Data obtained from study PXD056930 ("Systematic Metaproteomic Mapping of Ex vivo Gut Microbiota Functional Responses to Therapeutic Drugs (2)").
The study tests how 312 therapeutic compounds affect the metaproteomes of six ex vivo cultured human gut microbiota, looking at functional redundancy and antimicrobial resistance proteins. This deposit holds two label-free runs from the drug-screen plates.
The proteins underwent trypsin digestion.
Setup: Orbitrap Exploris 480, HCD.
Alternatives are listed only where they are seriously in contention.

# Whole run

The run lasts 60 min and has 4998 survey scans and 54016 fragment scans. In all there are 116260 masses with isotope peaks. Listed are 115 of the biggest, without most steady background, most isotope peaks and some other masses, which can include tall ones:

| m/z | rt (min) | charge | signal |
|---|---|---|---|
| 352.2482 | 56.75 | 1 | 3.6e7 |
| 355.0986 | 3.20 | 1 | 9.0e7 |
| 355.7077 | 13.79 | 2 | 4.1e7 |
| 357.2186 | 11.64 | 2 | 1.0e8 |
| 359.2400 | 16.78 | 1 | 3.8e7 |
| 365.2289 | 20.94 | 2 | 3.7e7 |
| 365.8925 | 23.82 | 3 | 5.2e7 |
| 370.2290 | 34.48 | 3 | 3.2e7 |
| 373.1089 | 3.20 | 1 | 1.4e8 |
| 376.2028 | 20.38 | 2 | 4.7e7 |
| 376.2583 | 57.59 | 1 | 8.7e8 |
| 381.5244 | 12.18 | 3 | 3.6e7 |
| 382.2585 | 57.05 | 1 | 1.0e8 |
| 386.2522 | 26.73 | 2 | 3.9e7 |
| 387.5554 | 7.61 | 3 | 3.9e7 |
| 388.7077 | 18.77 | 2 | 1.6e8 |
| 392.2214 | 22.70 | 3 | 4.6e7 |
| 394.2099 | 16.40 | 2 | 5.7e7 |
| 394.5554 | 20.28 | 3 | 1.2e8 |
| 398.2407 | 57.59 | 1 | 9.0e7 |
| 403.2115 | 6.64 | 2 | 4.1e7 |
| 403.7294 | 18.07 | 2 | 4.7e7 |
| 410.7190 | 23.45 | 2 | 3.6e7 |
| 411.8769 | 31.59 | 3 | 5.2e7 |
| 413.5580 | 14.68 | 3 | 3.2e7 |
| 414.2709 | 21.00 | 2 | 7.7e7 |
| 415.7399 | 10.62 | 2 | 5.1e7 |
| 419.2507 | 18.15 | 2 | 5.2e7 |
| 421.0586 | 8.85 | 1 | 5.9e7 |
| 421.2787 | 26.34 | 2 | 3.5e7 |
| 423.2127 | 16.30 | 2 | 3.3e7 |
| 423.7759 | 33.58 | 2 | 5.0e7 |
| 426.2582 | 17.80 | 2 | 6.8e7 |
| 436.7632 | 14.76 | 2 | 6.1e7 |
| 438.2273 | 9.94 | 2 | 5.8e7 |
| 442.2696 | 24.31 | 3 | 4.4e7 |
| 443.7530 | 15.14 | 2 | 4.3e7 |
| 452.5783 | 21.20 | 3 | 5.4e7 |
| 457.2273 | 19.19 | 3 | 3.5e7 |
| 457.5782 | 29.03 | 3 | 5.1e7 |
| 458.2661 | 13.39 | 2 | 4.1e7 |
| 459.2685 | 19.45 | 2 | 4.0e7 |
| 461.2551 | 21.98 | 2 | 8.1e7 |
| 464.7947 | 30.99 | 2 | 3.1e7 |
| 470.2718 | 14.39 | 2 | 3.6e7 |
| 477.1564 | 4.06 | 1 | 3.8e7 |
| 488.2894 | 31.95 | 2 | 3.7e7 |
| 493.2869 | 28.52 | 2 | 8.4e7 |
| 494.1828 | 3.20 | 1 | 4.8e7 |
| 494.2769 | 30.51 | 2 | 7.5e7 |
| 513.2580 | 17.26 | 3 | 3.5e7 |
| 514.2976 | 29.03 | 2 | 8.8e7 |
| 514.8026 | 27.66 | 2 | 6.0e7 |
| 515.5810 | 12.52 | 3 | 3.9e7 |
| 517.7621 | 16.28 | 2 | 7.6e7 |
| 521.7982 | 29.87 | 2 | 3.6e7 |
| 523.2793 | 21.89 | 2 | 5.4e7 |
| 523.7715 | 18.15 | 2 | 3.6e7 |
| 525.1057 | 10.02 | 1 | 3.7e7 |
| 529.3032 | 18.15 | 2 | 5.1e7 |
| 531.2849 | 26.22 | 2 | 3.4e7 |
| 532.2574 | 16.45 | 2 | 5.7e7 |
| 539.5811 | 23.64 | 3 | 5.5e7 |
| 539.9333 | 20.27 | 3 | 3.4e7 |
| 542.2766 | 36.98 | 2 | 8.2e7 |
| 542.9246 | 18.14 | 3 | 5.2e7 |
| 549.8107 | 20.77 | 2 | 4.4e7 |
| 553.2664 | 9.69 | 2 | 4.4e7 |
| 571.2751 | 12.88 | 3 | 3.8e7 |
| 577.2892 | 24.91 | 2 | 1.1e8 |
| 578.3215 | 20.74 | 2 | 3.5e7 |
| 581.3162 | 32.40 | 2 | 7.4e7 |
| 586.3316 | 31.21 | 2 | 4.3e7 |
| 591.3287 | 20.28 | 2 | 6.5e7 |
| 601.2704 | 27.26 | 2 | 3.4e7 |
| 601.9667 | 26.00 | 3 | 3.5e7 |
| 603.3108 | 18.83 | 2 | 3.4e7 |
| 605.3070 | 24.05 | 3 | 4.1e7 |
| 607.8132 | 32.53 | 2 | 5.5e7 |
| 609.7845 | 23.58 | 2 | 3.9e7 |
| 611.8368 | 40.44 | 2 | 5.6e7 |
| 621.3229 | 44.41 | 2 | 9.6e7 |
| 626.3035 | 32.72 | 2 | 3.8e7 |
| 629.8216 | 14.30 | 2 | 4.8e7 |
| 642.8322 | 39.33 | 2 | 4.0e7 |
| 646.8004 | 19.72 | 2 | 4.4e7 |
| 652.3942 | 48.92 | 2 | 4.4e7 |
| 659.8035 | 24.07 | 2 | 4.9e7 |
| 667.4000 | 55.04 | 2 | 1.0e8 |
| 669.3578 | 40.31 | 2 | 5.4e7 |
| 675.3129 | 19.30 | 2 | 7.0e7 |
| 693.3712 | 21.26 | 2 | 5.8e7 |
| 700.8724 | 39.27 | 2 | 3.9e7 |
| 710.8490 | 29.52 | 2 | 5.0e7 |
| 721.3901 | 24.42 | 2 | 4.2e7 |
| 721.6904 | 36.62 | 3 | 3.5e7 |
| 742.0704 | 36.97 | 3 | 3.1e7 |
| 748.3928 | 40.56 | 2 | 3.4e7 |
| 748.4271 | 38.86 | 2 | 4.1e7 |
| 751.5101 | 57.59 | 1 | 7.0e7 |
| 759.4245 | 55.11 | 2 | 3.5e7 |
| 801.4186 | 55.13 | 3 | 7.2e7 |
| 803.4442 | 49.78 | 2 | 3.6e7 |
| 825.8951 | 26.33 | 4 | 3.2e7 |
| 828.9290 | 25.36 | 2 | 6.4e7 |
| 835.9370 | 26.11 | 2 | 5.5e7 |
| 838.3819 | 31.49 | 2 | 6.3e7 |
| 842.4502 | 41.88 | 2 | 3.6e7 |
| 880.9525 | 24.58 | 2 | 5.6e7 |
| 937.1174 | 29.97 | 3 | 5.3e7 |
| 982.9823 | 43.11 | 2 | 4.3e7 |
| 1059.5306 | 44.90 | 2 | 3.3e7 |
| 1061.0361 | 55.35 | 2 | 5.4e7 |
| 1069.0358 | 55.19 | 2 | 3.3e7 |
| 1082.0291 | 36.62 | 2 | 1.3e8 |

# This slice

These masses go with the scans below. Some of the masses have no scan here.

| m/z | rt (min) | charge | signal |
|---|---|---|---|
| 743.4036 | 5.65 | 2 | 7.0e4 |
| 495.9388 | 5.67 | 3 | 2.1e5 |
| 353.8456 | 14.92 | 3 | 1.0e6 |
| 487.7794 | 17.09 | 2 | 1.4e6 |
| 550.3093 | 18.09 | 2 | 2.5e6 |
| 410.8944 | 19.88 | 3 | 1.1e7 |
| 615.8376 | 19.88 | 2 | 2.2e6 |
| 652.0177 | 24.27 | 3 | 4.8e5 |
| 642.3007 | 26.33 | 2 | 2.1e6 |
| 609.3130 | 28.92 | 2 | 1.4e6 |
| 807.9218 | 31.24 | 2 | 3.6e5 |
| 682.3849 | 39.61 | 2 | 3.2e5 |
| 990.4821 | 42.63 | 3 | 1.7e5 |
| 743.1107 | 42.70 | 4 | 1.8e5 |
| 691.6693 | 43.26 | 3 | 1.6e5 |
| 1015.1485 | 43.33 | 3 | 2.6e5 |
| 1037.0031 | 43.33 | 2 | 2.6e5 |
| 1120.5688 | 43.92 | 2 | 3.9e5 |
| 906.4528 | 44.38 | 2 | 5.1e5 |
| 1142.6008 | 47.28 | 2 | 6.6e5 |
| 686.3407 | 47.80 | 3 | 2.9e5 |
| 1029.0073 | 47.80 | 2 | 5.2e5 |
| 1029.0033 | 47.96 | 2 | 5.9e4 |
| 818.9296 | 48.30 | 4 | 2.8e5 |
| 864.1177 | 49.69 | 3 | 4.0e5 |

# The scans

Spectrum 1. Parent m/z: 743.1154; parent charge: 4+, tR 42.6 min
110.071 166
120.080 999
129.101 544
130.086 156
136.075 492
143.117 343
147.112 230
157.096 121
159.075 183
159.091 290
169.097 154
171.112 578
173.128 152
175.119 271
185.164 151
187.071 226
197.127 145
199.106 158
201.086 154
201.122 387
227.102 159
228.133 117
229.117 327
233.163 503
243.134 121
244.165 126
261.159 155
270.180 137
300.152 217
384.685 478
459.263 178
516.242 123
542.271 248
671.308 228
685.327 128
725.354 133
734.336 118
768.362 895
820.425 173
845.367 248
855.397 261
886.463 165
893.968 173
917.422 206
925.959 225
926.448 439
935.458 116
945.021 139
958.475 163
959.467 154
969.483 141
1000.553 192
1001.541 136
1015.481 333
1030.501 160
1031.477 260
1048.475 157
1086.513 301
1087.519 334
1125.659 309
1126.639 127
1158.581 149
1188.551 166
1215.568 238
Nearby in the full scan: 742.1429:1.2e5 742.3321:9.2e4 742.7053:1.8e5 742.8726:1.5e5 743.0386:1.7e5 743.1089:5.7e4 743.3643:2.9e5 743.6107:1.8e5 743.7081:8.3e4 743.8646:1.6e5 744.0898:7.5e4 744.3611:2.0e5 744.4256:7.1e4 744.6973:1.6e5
Annotated peaks:
175.119	y(1)
542.271	y(4)
671.308	y(5)
768.362	y(6)
384.685	y(6)++
855.397	y(7)
926.448	y(8)
201.086	b(2)
1030.501	b(9)
725.354	b(6)-H2O
120.080	imm. F
136.075	imm. Y
159.091	imm. W
Putative peptide: EAWDKLTDAQKELVTGEEASPEYFGR, 0.90

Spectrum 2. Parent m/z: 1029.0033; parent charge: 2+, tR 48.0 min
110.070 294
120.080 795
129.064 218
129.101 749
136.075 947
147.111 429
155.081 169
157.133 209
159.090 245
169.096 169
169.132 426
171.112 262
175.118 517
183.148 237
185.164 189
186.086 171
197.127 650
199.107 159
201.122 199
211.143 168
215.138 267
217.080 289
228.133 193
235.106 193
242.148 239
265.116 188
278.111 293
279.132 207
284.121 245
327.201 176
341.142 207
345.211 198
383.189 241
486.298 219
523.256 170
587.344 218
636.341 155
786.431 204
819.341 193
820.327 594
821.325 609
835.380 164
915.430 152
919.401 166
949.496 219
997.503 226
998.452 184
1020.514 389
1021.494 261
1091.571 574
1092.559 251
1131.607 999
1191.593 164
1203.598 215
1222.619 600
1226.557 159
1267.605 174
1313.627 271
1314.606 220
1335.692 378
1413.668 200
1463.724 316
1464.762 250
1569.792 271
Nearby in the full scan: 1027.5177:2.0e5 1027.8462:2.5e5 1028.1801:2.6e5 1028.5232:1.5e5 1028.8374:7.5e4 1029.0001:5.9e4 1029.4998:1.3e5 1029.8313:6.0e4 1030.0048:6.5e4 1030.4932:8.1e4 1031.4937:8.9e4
Annotated peaks:
175.118	y(1)
486.298	y(4)
587.344	y(5)
786.431	y(7)
949.496	y(8)
1091.571	y(10)
1222.619	y(11)
1335.692	y(12)
1463.724	y(14)
217.080	b(2)
835.380	b(8)
242.148	int GAL
120.080	imm. F
136.075	imm. Y
Putative peptide: SEFTEGALMAAYQATPLTR, 0.99

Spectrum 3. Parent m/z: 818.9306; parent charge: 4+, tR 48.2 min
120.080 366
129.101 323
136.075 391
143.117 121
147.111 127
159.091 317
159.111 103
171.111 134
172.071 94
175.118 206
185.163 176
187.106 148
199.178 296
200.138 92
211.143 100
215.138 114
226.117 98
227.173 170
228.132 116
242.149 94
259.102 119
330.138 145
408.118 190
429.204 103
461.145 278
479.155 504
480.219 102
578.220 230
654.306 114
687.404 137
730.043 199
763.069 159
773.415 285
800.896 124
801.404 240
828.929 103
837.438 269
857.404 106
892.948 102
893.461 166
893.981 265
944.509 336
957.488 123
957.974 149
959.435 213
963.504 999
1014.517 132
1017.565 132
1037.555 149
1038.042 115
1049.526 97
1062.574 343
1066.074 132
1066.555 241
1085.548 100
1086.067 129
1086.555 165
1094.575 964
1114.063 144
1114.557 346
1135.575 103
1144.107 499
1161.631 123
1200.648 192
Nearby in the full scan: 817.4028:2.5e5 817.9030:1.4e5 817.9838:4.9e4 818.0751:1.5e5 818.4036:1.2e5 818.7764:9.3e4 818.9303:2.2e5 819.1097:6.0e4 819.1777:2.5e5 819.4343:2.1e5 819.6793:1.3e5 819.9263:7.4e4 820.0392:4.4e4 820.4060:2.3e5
Annotated peaks:
175.118	y(1)
1017.565	y(9)
687.404	y(12)++
773.415	y(14)++
837.438	y(15)++
893.981	y(16)++
944.509	y(17)++
1037.555	y(18)++
1066.074	y(19)++
1094.575	y(20)++
730.043	y(20)+++
1144.107	y(21)++
763.069	y(21)+++
1200.648	y(22)++
187.106	b(2)
429.204	b(5)
1085.548	b(11)
1014.517	b(20)++
828.929	y(15)-NH3++
1086.067	y(20)-NH3++
1135.575	y(21)-NH3++
226.117	b(3)-H2O
159.111	a(2)
259.102	int SGN
330.138	int SGNA
159.091	imm. W
Putative peptide: VSGNAGC(cam)NLLVGGWTLQGDKLDLSQLGSTRR, 0.90

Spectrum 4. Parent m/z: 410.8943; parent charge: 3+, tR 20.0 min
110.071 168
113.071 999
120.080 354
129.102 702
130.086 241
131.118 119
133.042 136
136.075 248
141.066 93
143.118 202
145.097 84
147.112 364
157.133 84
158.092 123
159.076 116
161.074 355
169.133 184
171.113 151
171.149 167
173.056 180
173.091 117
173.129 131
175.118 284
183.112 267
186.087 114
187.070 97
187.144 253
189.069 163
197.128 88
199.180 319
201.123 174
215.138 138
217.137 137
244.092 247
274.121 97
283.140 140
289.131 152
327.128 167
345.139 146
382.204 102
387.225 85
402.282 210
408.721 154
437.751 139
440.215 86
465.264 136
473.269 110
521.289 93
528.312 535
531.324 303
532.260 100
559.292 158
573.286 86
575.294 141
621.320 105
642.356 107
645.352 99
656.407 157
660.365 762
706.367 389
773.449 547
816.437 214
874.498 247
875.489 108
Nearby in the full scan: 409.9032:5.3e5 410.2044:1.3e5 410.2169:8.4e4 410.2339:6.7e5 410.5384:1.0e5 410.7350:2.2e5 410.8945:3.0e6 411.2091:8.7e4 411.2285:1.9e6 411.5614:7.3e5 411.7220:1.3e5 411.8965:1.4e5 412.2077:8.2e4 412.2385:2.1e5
Annotated peaks:
147.112	y(1)
402.282	y(3)
531.324	y(4)
660.365	y(5)
773.449	y(6)
387.225	y(6)++
874.498	y(7)
437.751	y(7)++
473.269	y(8)++
559.292	y(10)++
171.113	b(2)
129.102	y(1)-H2O
130.086	y(1)-NH3
642.356	y(5)-H2O
440.215	b(5)-H2O
143.118	a(2)
244.092	int GDA
345.139	int GDAT
Putative peptide: IGDATLEEVRK, 0.99

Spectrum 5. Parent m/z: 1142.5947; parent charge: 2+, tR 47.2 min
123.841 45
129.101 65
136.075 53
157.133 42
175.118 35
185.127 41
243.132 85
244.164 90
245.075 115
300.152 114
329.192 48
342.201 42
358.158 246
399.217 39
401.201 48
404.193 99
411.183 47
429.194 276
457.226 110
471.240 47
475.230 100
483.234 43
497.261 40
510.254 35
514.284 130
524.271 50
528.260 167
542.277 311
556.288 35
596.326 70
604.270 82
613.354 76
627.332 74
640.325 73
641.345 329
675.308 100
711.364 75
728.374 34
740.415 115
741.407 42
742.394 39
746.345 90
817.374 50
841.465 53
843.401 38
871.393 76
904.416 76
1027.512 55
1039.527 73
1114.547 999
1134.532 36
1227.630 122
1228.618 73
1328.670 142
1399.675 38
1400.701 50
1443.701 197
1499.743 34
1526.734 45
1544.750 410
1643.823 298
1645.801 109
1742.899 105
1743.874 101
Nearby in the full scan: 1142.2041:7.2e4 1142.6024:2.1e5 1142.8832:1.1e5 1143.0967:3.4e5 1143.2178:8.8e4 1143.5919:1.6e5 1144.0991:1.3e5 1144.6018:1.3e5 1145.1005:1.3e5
Annotated peaks:
244.164	y(2)
404.193	y(3)
475.230	y(4)
604.270	y(5)
675.308	y(6)
746.345	y(7)
817.374	y(8)
904.416	y(9)
1114.547	y(11)
1227.630	y(12)
1328.670	y(13)
1443.701	y(14)
1544.750	y(15)
1643.823	y(16)
1742.899	y(17)
185.127	b(2)
300.152	b(3)
429.194	b(4)
542.277	b(5)
641.345	b(6)
740.415	b(7)
841.465	b(8)
129.101	y(1)-H2O
1526.734	y(15)-H2O
411.183	b(4)-H2O
524.271	b(5)-H2O
1039.527	b(10)-H2O
157.133	a(2)
401.201	a(4)
514.284	a(5)
613.354	a(6)
243.132	int EL
245.075	int DE
342.201	int ELV
358.158	int LDE
457.226	int DELV
471.240	int LDEL
Putative peptide: ALDELVVTDTIPLSAAAEAC(cam)PK, 0.99

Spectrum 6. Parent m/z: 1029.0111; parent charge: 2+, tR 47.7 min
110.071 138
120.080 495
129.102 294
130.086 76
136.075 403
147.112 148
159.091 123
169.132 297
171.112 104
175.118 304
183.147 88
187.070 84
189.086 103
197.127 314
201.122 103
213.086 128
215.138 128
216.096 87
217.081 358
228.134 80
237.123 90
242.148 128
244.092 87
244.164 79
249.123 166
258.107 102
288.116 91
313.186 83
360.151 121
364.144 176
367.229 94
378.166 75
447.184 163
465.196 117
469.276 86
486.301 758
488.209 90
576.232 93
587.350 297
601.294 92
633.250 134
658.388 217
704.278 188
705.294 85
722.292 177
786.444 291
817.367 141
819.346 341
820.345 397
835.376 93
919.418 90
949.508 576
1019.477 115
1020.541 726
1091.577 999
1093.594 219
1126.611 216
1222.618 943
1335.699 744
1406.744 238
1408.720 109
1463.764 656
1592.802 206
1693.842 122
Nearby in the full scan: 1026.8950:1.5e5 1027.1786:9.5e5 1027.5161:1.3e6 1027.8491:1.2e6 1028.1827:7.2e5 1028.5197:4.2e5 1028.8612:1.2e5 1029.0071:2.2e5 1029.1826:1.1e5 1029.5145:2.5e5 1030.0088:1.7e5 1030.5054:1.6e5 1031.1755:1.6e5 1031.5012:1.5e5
The same precursor as scan 2 and at about the same time. Shared peaks include scan 2's y(1), y(4), y(5), y(7), y(8), y(10), y(11) and y(12).
Annotated peaks:
175.118	y(1)
486.301	y(4)
587.350	y(5)
658.388	y(6)
786.444	y(7)
949.508	y(8)
1020.541	y(9)
1091.577	y(10)
1222.618	y(11)
1335.699	y(12)
1406.744	y(13)
1463.764	y(14)
1592.802	y(15)
1693.842	y(16)
217.081	b(2)
364.144	b(3)
465.196	b(4)
722.292	b(7)
835.376	b(8)
469.276	y(4)-NH3
447.184	b(4)-H2O
576.232	b(5)-H2O
633.250	b(6)-H2O
704.278	b(7)-H2O
817.367	b(8)-H2O
189.086	a(2)
187.070	int EG
197.127	int LT-H2O
215.138	int LT
242.148	int GAL
249.123	int FT
258.107	int EGA
288.116	int TEG
360.151	int EFT-H2O
378.166	int EFT
120.080	imm. F
136.075	imm. Y
Putative peptide: SEFTEGALMAAYQATPLTR, 0.90

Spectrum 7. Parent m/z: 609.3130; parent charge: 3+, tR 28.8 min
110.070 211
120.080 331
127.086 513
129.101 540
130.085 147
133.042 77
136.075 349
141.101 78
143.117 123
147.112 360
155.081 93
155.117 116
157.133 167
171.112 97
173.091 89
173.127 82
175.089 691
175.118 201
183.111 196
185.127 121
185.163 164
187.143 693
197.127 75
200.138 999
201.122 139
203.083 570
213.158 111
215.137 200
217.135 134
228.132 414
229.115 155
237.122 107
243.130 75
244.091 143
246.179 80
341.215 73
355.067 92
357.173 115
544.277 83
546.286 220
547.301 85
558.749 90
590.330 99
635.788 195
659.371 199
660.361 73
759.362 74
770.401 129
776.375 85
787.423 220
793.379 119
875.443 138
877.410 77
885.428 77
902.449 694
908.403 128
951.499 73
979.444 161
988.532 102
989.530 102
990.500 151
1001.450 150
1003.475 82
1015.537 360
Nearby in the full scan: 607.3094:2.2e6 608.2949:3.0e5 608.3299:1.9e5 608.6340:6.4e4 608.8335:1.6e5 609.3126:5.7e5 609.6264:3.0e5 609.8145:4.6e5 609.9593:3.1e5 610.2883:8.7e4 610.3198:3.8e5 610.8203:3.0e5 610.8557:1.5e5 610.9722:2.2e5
Annotated peaks: no assignments
Putative peptide: no peptide assigned

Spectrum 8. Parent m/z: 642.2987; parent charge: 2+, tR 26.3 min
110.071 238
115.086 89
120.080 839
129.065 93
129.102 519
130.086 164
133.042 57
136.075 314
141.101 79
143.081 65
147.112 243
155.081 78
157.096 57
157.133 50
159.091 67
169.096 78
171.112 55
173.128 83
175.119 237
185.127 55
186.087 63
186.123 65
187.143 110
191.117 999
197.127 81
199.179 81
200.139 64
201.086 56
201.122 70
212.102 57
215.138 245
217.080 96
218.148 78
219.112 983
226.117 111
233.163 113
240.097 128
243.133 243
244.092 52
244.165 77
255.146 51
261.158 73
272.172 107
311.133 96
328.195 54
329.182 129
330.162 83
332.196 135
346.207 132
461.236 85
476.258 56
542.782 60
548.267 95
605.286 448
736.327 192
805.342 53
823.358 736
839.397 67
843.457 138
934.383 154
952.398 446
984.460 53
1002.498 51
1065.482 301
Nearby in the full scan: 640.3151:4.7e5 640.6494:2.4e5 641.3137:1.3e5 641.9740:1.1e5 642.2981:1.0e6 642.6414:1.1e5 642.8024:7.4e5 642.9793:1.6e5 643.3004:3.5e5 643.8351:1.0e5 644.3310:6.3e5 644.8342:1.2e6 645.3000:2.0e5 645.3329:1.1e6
Annotated peaks:
147.112	y(1)
218.148	y(2)
346.207	y(3)
605.286	y(6)
952.398	y(9)
1065.482	y(10)
219.112	b(2)
332.196	b(3)
461.236	b(4)
548.267	b(5)
736.327	b(7)
823.358	b(8)
129.102	y(1)-H2O
130.086	y(1)-NH3
200.139	y(2)-H2O
201.122	y(2)-NH3
328.195	y(3)-H2O
329.182	y(3)-NH3
934.383	y(9)-H2O
191.117	a(2)
215.138	int LE-CO
217.080	int ES
233.163	int FL-CO
243.133	int LE
244.092	int DQ
261.158	int FL
330.162	int LES
120.080	imm. F
Putative peptide: AFLESMGSDQAK, 0.99

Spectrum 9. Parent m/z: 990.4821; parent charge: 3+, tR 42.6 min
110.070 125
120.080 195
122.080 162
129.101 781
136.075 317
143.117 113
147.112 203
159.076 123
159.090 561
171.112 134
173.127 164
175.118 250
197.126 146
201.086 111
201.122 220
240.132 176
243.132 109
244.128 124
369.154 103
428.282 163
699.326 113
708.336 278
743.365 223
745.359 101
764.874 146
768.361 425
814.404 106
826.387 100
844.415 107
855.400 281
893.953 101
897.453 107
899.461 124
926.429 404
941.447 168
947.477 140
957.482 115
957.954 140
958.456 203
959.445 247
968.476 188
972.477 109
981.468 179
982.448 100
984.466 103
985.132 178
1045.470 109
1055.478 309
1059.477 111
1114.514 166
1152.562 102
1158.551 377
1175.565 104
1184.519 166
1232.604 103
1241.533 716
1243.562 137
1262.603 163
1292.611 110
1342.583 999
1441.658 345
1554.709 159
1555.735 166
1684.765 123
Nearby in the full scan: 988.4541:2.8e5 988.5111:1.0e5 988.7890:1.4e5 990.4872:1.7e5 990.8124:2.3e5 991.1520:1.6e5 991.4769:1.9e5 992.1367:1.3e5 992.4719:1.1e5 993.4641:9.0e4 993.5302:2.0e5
Same neutral mass as scan 1, in a different charge state and at about the same time. The peaks in common include scan 1's b(2), y(1), y(6), y(7) and y(8).
Annotated peaks:
175.118	y(1)
768.361	y(6)
855.400	y(7)
926.429	y(8)
1055.478	y(9)
1184.519	y(10)
1241.533	y(11)
1342.583	y(12)
1441.658	y(13)
1554.709	y(14)
201.086	b(2)
743.365	b(6)
844.415	b(7)
959.445	b(8)
1158.551	b(10)
708.336	b(12)++
764.874	b(13)++
814.404	b(14)++
957.954	b(17)++
897.453	y(16)-H2O++
369.154	b(3)-H2O
941.447	b(8)-H2O
699.326	b(12)-H2O++
984.466	precursor-H2O+++
159.076	int TG
173.127	int VT-CO
201.122	int VT
243.132	int EL
244.128	int DK
120.080	imm. F
136.075	imm. Y
159.090	imm. W
958.456	b(17)++ iso1
Putative peptide: EAWDKLTDAQKELVTGEEASPEYFGR, 0.99

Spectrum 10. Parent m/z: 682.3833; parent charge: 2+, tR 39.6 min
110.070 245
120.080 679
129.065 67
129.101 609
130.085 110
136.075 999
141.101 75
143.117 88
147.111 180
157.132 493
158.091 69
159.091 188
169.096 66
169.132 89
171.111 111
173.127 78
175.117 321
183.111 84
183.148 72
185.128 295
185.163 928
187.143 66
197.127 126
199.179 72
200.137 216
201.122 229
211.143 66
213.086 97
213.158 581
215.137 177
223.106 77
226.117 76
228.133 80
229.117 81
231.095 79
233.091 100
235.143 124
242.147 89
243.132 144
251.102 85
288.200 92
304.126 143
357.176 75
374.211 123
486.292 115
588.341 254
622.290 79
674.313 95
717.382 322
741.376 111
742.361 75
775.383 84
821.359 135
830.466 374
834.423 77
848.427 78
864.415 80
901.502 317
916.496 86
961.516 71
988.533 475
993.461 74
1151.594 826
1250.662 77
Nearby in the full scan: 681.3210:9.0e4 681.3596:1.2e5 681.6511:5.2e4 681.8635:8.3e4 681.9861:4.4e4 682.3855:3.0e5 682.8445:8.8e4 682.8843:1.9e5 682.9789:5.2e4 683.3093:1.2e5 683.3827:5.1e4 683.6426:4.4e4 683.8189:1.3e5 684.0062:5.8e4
Annotated peaks:
175.117	y(1)
374.211	y(3)
588.341	y(5)
717.382	y(6)
830.466	y(7)
901.502	y(8)
988.533	y(9)
1151.594	y(10)
1250.662	y(11)
213.158	b(2)
158.091	y(1)-NH3
185.163	a(2)
157.132	int AL-CO
185.128	int AL
187.143	int TL-CO
197.127	int TL-H2O
213.086	int ET-H2O
215.137	int TL
223.106	int YS-CO
231.095	int ET
233.091	int YS-H2O
243.132	int LE
251.102	int YS
136.075	imm. Y
Putative peptide: IVYSALETLAQR, 0.99

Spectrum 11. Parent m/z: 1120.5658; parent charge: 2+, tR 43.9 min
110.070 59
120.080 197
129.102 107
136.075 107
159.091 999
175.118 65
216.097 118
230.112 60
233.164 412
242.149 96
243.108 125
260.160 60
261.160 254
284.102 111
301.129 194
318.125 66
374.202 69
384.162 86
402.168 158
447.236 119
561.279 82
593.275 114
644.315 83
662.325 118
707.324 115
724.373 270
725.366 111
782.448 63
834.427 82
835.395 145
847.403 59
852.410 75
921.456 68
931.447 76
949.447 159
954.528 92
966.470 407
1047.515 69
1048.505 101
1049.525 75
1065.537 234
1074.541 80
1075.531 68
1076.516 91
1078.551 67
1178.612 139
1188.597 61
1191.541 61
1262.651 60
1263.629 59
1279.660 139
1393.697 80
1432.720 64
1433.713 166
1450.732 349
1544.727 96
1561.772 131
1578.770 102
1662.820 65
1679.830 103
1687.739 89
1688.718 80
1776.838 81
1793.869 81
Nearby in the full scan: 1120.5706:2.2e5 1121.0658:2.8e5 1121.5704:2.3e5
Annotated peaks:
260.160	y(2)
374.202	y(3)
724.373	y(7)
852.410	y(8)
966.470	y(9)
1065.537	y(10)
1178.612	y(11)
1279.660	y(12)
1393.697	y(13)
1450.732	y(14)
1578.770	y(15)
1679.830	y(16)
1793.869	y(17)
261.160	b(2)
447.236	b(3)
561.279	b(4)
662.325	b(5)
847.403	b(7)
242.149	y(2)-H2O
835.395	y(8)-NH3
949.447	y(9)-NH3
1048.505	y(10)-NH3
1262.651	y(12)-NH3
1432.720	y(14)-H2O
1433.713	y(14)-NH3
1561.772	y(15)-NH3
1662.820	y(16)-NH3
1776.838	y(17)-NH3
644.315	b(5)-H2O
233.164	a(2)
216.097	int NT
230.112	int TQ
243.108	int NQ
301.129	int WN
110.070	imm. H
120.080	imm. F
159.091	imm. W
Putative peptide: FIWNTQGNTLVNQHGGVNQI, 0.99

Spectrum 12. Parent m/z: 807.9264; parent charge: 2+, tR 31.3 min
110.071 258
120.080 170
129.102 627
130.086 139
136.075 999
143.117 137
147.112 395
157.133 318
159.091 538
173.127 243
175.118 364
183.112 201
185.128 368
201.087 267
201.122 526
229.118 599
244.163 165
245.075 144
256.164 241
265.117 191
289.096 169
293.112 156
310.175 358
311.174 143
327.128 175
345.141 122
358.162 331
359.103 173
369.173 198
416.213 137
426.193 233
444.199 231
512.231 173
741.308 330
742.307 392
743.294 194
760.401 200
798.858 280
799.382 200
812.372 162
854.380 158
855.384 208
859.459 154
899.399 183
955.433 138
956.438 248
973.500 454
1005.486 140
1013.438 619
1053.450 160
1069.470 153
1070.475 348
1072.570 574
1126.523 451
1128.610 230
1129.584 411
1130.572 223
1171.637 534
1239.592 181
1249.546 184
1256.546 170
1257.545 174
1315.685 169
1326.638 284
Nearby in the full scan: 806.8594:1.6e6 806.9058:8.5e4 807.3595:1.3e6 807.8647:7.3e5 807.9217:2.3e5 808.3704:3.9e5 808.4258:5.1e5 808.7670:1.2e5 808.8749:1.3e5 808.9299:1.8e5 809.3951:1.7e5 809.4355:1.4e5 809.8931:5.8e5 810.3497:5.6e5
Annotated peaks:
175.118	y(1)
760.401	y(7)
859.459	y(8)
973.500	y(9)
1072.570	y(10)
1171.637	y(11)
345.141	b(4)
327.128	b(4)-H2O
426.193	b(5)-H2O
Putative peptide: AGDTVVVNVNVVEGSR, 0.90

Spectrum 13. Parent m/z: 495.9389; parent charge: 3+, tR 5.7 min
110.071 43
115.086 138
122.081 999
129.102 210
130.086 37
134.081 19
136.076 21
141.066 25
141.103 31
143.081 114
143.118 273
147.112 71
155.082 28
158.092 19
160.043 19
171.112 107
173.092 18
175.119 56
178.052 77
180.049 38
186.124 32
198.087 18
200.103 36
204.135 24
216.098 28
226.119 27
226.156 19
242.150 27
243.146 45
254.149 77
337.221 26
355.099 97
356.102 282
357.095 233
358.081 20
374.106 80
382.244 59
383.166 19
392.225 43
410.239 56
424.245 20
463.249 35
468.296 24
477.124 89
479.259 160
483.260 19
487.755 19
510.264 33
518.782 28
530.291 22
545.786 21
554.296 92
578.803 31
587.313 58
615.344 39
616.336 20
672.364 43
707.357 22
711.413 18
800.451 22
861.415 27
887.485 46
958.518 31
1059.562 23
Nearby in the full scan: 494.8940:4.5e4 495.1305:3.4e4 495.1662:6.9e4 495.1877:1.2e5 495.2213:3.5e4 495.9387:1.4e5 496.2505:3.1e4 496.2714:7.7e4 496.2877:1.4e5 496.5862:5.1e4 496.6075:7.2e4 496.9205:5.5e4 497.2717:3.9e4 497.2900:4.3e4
Annotated peaks:
147.112	y(1)
615.344	y(5)
800.451	y(7)
887.485	y(8)
958.518	y(9)
1059.562	y(10)
530.291	y(10)++
587.313	y(11)++
672.364	y(13)++
143.081	b(2)
200.103	b(3)
129.102	y(1)-H2O
130.086	y(1)-NH3
392.225	y(7)-NH3++
578.803	y(11)-NH3++
510.264	b(6)-H2O
115.086	a(2)
Putative peptide: AAGINTASGKPNKEK, 0.99

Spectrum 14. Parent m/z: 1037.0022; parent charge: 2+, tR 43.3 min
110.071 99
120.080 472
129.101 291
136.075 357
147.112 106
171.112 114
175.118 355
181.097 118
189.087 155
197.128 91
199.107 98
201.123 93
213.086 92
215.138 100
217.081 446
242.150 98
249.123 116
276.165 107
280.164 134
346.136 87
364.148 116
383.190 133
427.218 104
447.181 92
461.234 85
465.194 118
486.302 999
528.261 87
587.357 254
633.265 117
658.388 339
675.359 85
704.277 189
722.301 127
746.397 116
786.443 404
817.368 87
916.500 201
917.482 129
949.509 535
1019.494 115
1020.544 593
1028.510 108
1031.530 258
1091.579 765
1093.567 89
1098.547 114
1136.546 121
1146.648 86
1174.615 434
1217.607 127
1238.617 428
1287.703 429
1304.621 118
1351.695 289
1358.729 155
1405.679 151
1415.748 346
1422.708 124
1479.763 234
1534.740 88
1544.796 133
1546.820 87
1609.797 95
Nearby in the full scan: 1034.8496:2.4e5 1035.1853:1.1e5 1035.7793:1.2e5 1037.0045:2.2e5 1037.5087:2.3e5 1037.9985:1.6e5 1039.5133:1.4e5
Against scan 6, the neutral mass is about 15.98 Da heavier. Recurring here: that scan's y(1), y(4), y(5), y(6), y(7), y(8), y(9) and y(10). Moved by the same mass: scan 6's y(11) to 1238.617, y(12) to 1351.695, y(14) to 1479.763.
Annotated peaks:
175.118	y(1)
276.165	y(2)
486.302	y(4)
587.357	y(5)
658.388	y(6)
786.443	y(7)
949.509	y(8)
1020.544	y(9)
1091.579	y(10)
1238.617	y(11)
1351.695	y(12)
1479.763	y(14)
217.081	b(2)
364.148	b(3)
465.194	b(4)
722.301	b(7)
1174.615	y(11)-CH4SO
1287.703	y(12)-CH4SO
1358.729	y(13)-CH4SO
1544.796	y(15)-CH4SO
346.136	b(3)-H2O
447.181	b(4)-H2O
704.277	b(7)-H2O
817.368	b(8)-H2O
189.087	a(2)
171.112	int TP-CO
181.097	int TP-H2O
197.128	int LT-H2O
199.107	int TP
215.138	int LT
242.150	int GAL
249.123	int FT
120.080	imm. F
136.075	imm. Y
Putative peptide: SEFTEGALM(ox)AAYQATPLTR, 0.99

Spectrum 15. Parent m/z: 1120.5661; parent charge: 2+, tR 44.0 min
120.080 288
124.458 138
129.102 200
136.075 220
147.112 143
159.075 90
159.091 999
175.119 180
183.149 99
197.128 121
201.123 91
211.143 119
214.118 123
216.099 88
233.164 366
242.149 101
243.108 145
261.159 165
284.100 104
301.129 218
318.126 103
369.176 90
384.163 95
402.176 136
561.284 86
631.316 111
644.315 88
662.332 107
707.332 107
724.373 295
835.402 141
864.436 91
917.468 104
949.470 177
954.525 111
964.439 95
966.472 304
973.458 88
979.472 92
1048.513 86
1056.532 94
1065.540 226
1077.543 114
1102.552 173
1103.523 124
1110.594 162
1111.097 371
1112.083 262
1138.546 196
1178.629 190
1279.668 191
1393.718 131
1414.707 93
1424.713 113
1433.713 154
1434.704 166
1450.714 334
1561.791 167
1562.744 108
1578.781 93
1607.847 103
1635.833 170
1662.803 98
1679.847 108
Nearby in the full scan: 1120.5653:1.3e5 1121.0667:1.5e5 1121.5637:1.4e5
Same precursor as scan 11 and at about the same time. Shared peaks include that scan's y(7), y(9), y(10), y(11), y(12), y(13), y(15) and y(16).
Annotated peaks:
724.373	y(7)
966.472	y(9)
1065.540	y(10)
1178.629	y(11)
1279.668	y(12)
1393.718	y(13)
1578.781	y(15)
1679.847	y(16)
261.159	b(2)
561.284	b(4)
662.332	b(5)
242.149	y(2)-H2O
835.402	y(8)-NH3
1048.513	y(10)-NH3
1433.713	y(14)-NH3
1561.791	y(15)-NH3
1662.803	y(16)-NH3
644.315	b(5)-H2O
233.164	a(2)
214.118	int VN
216.099	int NT
243.108	int NQ
301.129	int WN
384.163	int WNT-H2O
402.176	int WNT
120.080	imm. F
159.091	imm. W
Putative peptide: FIWNTQGNTLVNQHGGVNQI, 0.99

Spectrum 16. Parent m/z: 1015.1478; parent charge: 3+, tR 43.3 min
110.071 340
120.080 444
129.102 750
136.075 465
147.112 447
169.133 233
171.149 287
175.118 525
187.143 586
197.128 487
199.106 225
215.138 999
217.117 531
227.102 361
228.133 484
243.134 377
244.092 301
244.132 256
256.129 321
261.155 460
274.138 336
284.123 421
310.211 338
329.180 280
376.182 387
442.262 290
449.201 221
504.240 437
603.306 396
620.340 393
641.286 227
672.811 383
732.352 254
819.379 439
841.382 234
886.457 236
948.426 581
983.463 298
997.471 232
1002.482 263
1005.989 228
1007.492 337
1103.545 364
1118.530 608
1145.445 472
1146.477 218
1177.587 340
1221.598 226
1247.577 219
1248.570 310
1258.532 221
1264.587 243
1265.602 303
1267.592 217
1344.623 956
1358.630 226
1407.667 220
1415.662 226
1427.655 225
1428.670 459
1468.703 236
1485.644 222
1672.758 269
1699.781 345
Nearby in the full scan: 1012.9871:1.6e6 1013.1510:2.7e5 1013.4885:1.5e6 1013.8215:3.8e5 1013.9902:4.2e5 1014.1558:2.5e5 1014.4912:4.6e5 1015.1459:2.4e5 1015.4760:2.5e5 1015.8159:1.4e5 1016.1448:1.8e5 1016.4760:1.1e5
Annotated peaks:
147.112	y(1)
261.155	y(2)
376.182	y(3)
504.240	y(4)
603.306	y(5)
732.352	y(6)
819.379	y(7)
948.426	y(8)
1118.530	y(10)
1247.577	y(11)
1344.623	y(12)
672.811	y(12)++
215.138	b(2)
442.262	b(4)
1699.781	b(15)
129.102	y(1)-H2O
244.132	y(2)-NH3
197.128	b(2)-H2O
310.211	b(3)-H2O
187.143	a(2)
199.106	int PE-CO
227.102	int PE
228.133	int LN
243.134	int LE
244.092	int QD
284.123	int PEG
329.180	int TLN
110.071	imm. H
136.075	imm. Y
1248.570	y(11) iso1
Putative peptide: LTLNLGYSHPVEMEDPEGLESEVQDNK, 0.99

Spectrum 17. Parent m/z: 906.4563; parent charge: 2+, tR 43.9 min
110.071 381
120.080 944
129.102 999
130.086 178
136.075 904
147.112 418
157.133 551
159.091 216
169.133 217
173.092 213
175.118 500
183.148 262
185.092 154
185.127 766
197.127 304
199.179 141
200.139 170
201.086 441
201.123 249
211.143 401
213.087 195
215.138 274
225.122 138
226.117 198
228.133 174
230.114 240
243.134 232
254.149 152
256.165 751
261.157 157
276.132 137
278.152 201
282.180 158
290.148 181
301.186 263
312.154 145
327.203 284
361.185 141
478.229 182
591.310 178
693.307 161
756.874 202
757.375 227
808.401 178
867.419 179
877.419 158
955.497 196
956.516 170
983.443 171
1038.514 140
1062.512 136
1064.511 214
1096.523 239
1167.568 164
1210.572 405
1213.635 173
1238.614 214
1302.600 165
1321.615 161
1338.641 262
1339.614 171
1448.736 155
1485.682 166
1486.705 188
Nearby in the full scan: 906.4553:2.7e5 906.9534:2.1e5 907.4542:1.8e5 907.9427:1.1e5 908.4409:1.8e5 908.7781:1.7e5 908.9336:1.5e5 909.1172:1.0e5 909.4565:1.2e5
Annotated peaks:
147.112	y(1)
278.152	y(2)
478.229	y(4)
591.310	y(5)
867.419	y(7)
1096.523	y(9)
1210.572	y(10)
1338.641	y(11)
1485.682	y(12)
185.127	b(2)
256.165	b(3)
327.203	b(4)
129.102	y(1)-H2O
130.086	y(1)-NH3
1321.615	y(11)-NH3
157.133	a(2)
290.148	int AAF
120.080	imm. F
Putative peptide: AIAAFQNTQFELAEMK, 0.99

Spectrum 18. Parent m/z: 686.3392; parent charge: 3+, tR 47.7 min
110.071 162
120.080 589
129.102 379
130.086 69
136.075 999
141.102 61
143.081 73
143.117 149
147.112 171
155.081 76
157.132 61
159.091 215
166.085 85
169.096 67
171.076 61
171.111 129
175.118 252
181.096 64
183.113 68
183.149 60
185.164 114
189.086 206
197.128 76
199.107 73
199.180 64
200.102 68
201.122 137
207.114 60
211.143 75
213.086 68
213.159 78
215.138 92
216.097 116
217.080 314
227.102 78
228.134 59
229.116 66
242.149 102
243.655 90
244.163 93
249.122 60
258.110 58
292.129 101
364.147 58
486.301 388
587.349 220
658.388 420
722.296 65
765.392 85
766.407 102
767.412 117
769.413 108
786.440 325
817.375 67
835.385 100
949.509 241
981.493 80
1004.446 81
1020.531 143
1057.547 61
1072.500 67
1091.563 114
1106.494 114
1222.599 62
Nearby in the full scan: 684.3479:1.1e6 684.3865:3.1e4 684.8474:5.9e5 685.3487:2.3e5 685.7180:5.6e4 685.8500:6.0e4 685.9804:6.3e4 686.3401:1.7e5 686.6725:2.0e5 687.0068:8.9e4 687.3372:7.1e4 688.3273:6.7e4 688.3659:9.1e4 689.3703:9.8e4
Same neutral mass as scan 2, in a different charge state and at about the same time. Recurring here: scan 2's b(8), y(1), y(4), y(5), y(7), y(8), y(10) and y(11).
Annotated peaks:
175.118	y(1)
486.301	y(4)
243.655	y(4)++
587.349	y(5)
658.388	y(6)
786.440	y(7)
949.509	y(8)
1020.531	y(9)
1091.563	y(10)
1222.599	y(11)
217.080	b(2)
364.147	b(3)
722.296	b(7)
835.385	b(8)
769.413	y(7)-NH3
817.375	b(8)-H2O
189.086	a(2)
143.081	int AA
171.111	int TP-CO
181.096	int TP-H2O
183.149	int PL-CO
197.128	int LT-H2O
199.107	int TP
200.102	int QA
211.143	int PL
215.138	int LT
242.149	int GAL
249.122	int FT
258.110	int EGA
292.129	int YQ
120.080	imm. F
136.075	imm. Y
Putative peptide: SEFTEGALMAAYQATPLTR, 0.99

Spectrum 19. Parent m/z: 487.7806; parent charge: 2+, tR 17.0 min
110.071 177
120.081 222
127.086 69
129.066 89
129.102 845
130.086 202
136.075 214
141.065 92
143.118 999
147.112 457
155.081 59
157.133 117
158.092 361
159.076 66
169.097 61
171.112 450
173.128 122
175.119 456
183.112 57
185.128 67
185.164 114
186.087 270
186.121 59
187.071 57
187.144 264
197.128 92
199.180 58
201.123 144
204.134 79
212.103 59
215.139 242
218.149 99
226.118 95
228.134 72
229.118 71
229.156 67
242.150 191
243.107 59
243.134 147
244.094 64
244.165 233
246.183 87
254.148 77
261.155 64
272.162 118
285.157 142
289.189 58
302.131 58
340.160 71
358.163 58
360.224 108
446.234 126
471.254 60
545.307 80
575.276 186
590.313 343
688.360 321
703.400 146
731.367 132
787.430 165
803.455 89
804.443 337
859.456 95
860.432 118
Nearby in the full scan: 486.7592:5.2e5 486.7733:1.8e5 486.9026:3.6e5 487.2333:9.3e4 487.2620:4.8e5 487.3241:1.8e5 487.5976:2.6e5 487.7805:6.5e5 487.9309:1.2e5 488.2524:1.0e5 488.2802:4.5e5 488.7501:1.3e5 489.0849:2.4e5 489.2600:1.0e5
Annotated peaks:
147.112	y(1)
218.149	y(2)
289.189	y(3)
360.224	y(4)
590.313	y(6)
703.400	y(7)
804.443	y(8)
171.112	b(2)
272.162	b(3)
129.102	y(1)-H2O
130.086	y(1)-NH3
201.123	y(2)-NH3
471.254	y(5)-H2O
254.148	b(3)-H2O
143.118	a(2)
244.165	a(3)
Putative peptide: AVTLTEAAAK, 0.99

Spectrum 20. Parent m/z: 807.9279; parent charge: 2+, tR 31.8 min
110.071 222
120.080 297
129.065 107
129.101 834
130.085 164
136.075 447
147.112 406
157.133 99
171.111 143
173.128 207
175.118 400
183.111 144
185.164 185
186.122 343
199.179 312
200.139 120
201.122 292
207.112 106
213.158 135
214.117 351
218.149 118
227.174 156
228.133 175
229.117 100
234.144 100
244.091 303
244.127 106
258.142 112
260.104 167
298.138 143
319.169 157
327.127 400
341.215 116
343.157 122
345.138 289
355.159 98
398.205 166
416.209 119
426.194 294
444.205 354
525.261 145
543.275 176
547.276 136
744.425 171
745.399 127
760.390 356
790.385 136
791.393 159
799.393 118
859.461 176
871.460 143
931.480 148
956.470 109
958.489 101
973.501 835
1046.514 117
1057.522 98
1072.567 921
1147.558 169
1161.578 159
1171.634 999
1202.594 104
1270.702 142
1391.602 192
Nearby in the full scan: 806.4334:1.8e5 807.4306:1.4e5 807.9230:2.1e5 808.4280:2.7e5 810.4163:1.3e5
The same precursor as scan 12 and at about the same time. Shared peaks include that scan's b(4), y(1), y(7), y(8), y(9), y(10) and y(11).
Annotated peaks:
175.118	y(1)
319.169	y(3)
547.276	y(5)
760.390	y(7)
859.461	y(8)
973.501	y(9)
1072.567	y(10)
1171.634	y(11)
1270.702	y(12)
129.065	b(2)
244.091	b(3)
345.138	b(4)
444.205	b(5)
543.275	b(6)
956.470	y(9)-NH3
327.127	b(4)-H2O
426.194	b(5)-H2O
525.261	b(6)-H2O
416.209	a(5)
173.128	int TV-CO
183.111	int TV-H2O
186.122	int VN-CO
201.122	int TV
214.117	int VN
229.117	int VE
Putative peptide: AGDTVVVNVNVVEGSR, 0.99

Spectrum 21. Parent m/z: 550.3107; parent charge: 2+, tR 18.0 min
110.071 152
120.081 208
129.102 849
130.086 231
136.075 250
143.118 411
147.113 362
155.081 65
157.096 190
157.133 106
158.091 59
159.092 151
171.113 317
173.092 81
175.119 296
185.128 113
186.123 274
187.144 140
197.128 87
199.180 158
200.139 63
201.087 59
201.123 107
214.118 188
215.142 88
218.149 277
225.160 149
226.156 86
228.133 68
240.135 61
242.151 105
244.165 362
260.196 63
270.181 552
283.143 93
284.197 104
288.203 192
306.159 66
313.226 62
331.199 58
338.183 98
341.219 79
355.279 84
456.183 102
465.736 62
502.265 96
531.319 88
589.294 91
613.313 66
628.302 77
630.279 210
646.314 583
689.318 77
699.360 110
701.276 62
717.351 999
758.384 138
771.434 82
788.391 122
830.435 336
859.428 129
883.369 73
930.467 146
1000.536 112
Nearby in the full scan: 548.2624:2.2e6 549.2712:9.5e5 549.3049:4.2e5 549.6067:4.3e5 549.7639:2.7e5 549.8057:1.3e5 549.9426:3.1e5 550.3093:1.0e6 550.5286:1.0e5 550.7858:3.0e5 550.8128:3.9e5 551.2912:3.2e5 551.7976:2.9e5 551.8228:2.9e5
Annotated peaks:
147.113	y(1)
244.165	y(2)
331.199	y(3)
502.265	y(6)
589.294	y(7)
646.314	y(8)
717.351	y(9)
830.435	y(10)
1000.536	y(12)
157.096	b(2)
270.181	b(3)
130.086	y(1)-NH3
226.156	y(2)-H2O
628.302	y(8)-H2O
129.102	a(2)
143.118	int GL-CO
157.133	int IA-CO
171.113	int GL
185.128	int IA
242.151	int IAG
284.197	int GLI
Putative peptide: VGLIAGSGGGSPK, 0.99

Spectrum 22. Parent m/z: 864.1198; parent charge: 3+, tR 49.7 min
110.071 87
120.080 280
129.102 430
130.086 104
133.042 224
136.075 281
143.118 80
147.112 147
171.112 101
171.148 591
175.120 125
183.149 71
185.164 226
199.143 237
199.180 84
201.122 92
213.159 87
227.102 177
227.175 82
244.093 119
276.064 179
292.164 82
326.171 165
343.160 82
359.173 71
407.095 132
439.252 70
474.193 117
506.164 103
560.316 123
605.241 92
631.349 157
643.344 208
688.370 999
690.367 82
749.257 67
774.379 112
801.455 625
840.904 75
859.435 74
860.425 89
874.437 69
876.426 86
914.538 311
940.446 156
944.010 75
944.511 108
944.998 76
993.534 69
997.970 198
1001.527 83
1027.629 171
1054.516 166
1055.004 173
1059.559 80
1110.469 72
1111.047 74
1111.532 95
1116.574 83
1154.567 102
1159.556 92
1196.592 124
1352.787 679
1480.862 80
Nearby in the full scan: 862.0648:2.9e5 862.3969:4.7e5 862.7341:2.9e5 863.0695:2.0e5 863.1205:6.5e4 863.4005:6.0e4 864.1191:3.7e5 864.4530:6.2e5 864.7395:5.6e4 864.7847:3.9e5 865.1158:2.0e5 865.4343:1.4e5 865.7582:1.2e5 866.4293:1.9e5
Annotated peaks:
175.120	y(1)
560.316	y(5)
631.349	y(6)
688.370	y(7)
801.455	y(8)
914.538	y(9)
1027.629	y(10)
1352.787	y(13)
1480.862	y(14)
944.010	y(17)++
1116.574	y(20)++
1196.592	y(21)++
199.143	b(2)
359.173	b(3)
474.193	b(4)
605.241	b(5)
1110.469	b(9)
171.148	a(2)
143.118	int IG-CO
171.112	int IG
185.164	int VL-CO
199.180	int LL-CO
213.159	int VL
227.102	int PE
227.175	int LL
244.093	int NE
276.064	int C(cam)D
292.164	int YK
326.171	int PEV
343.160	int VNE
439.252	int PEVL
133.042	imm. C(cam)
136.075	imm. Y
944.511	y(17)++ iso1
Putative peptide: VVC(cam)DMVNEYKPEVLLIGATNIGR, 0.99

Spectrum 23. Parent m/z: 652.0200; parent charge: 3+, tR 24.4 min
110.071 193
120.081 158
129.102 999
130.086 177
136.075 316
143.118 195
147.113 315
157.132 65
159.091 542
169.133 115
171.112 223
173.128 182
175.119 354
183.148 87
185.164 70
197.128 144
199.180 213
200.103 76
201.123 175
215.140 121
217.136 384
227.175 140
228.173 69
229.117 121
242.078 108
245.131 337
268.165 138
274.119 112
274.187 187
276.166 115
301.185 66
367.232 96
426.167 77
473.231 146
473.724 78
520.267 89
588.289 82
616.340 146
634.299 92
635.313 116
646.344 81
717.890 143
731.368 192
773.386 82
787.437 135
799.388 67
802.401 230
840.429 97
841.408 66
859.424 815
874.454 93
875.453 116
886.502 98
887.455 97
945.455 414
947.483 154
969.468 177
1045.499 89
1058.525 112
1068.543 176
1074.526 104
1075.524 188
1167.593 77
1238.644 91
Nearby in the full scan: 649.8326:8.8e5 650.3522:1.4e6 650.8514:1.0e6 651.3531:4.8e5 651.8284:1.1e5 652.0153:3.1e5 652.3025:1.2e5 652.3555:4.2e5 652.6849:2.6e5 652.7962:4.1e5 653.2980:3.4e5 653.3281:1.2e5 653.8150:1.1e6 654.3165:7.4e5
Annotated peaks:
147.113	y(1)
646.344	y(6)
840.429	y(8)
969.468	y(9)
1068.543	y(10)
1167.593	y(11)
1238.644	y(12)
717.890	y(14)++
228.173	b(2)
520.267	b(4)
787.437	b(7)
886.502	b(8)
129.102	y(1)-H2O
130.086	y(1)-NH3
201.123	y(4)-NH3++
268.165	int PVA
367.232	int PVAV
110.071	imm. H
136.075	imm. Y
Putative peptide: KVEYPVAVVEGHNNATVK, 0.99

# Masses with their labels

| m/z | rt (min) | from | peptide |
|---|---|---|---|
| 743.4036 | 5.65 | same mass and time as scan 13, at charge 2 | AAGINTASGKPNKEK |
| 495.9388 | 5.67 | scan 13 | AAGINTASGKPNKEK |
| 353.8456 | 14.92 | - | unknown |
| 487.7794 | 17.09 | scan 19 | AVTLTEAAAK |
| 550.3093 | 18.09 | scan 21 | VGLIAGSGGGSPK |
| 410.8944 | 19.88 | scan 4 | IGDATLEEVRK |
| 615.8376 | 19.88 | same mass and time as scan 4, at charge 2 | IGDATLEEVRK |
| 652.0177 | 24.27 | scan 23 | KVEYPVAVVEGHNNATVK |
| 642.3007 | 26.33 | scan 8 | AFLESMGSDQAK |
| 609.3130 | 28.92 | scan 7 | unknown |
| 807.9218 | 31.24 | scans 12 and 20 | AGDTVVVNVNVVEGSR |
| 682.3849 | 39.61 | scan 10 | IVYSALETLAQR |
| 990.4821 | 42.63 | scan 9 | EAWDKLTDAQKELVTGEEASPEYFGR |
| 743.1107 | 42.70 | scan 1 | EAWDKLTDAQKELVTGEEASPEYFGR |
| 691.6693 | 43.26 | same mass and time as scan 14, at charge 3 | SEFTEGALM(ox)AAYQATPLTR |
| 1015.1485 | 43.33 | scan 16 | LTLNLGYSHPVEMEDPEGLESEVQDNK |
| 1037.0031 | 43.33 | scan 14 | SEFTEGALM(ox)AAYQATPLTR |
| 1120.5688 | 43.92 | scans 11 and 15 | FIWNTQGNTLVNQHGGVNQI |
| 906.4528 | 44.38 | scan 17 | AIAAFQNTQFELAEMK |
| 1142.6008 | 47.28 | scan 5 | ALDELVVTDTIPLSAAAEAC(cam)PK |
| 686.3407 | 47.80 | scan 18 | SEFTEGALMAAYQATPLTR |
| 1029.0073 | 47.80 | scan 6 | SEFTEGALMAAYQATPLTR |
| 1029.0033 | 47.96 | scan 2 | SEFTEGALMAAYQATPLTR |
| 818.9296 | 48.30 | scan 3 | VSGNAGC(cam)NLLVGGWTLQGDKLDLSQLGSTRR |
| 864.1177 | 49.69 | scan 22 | VVC(cam)DMVNEYKPEVLLIGATNIGR |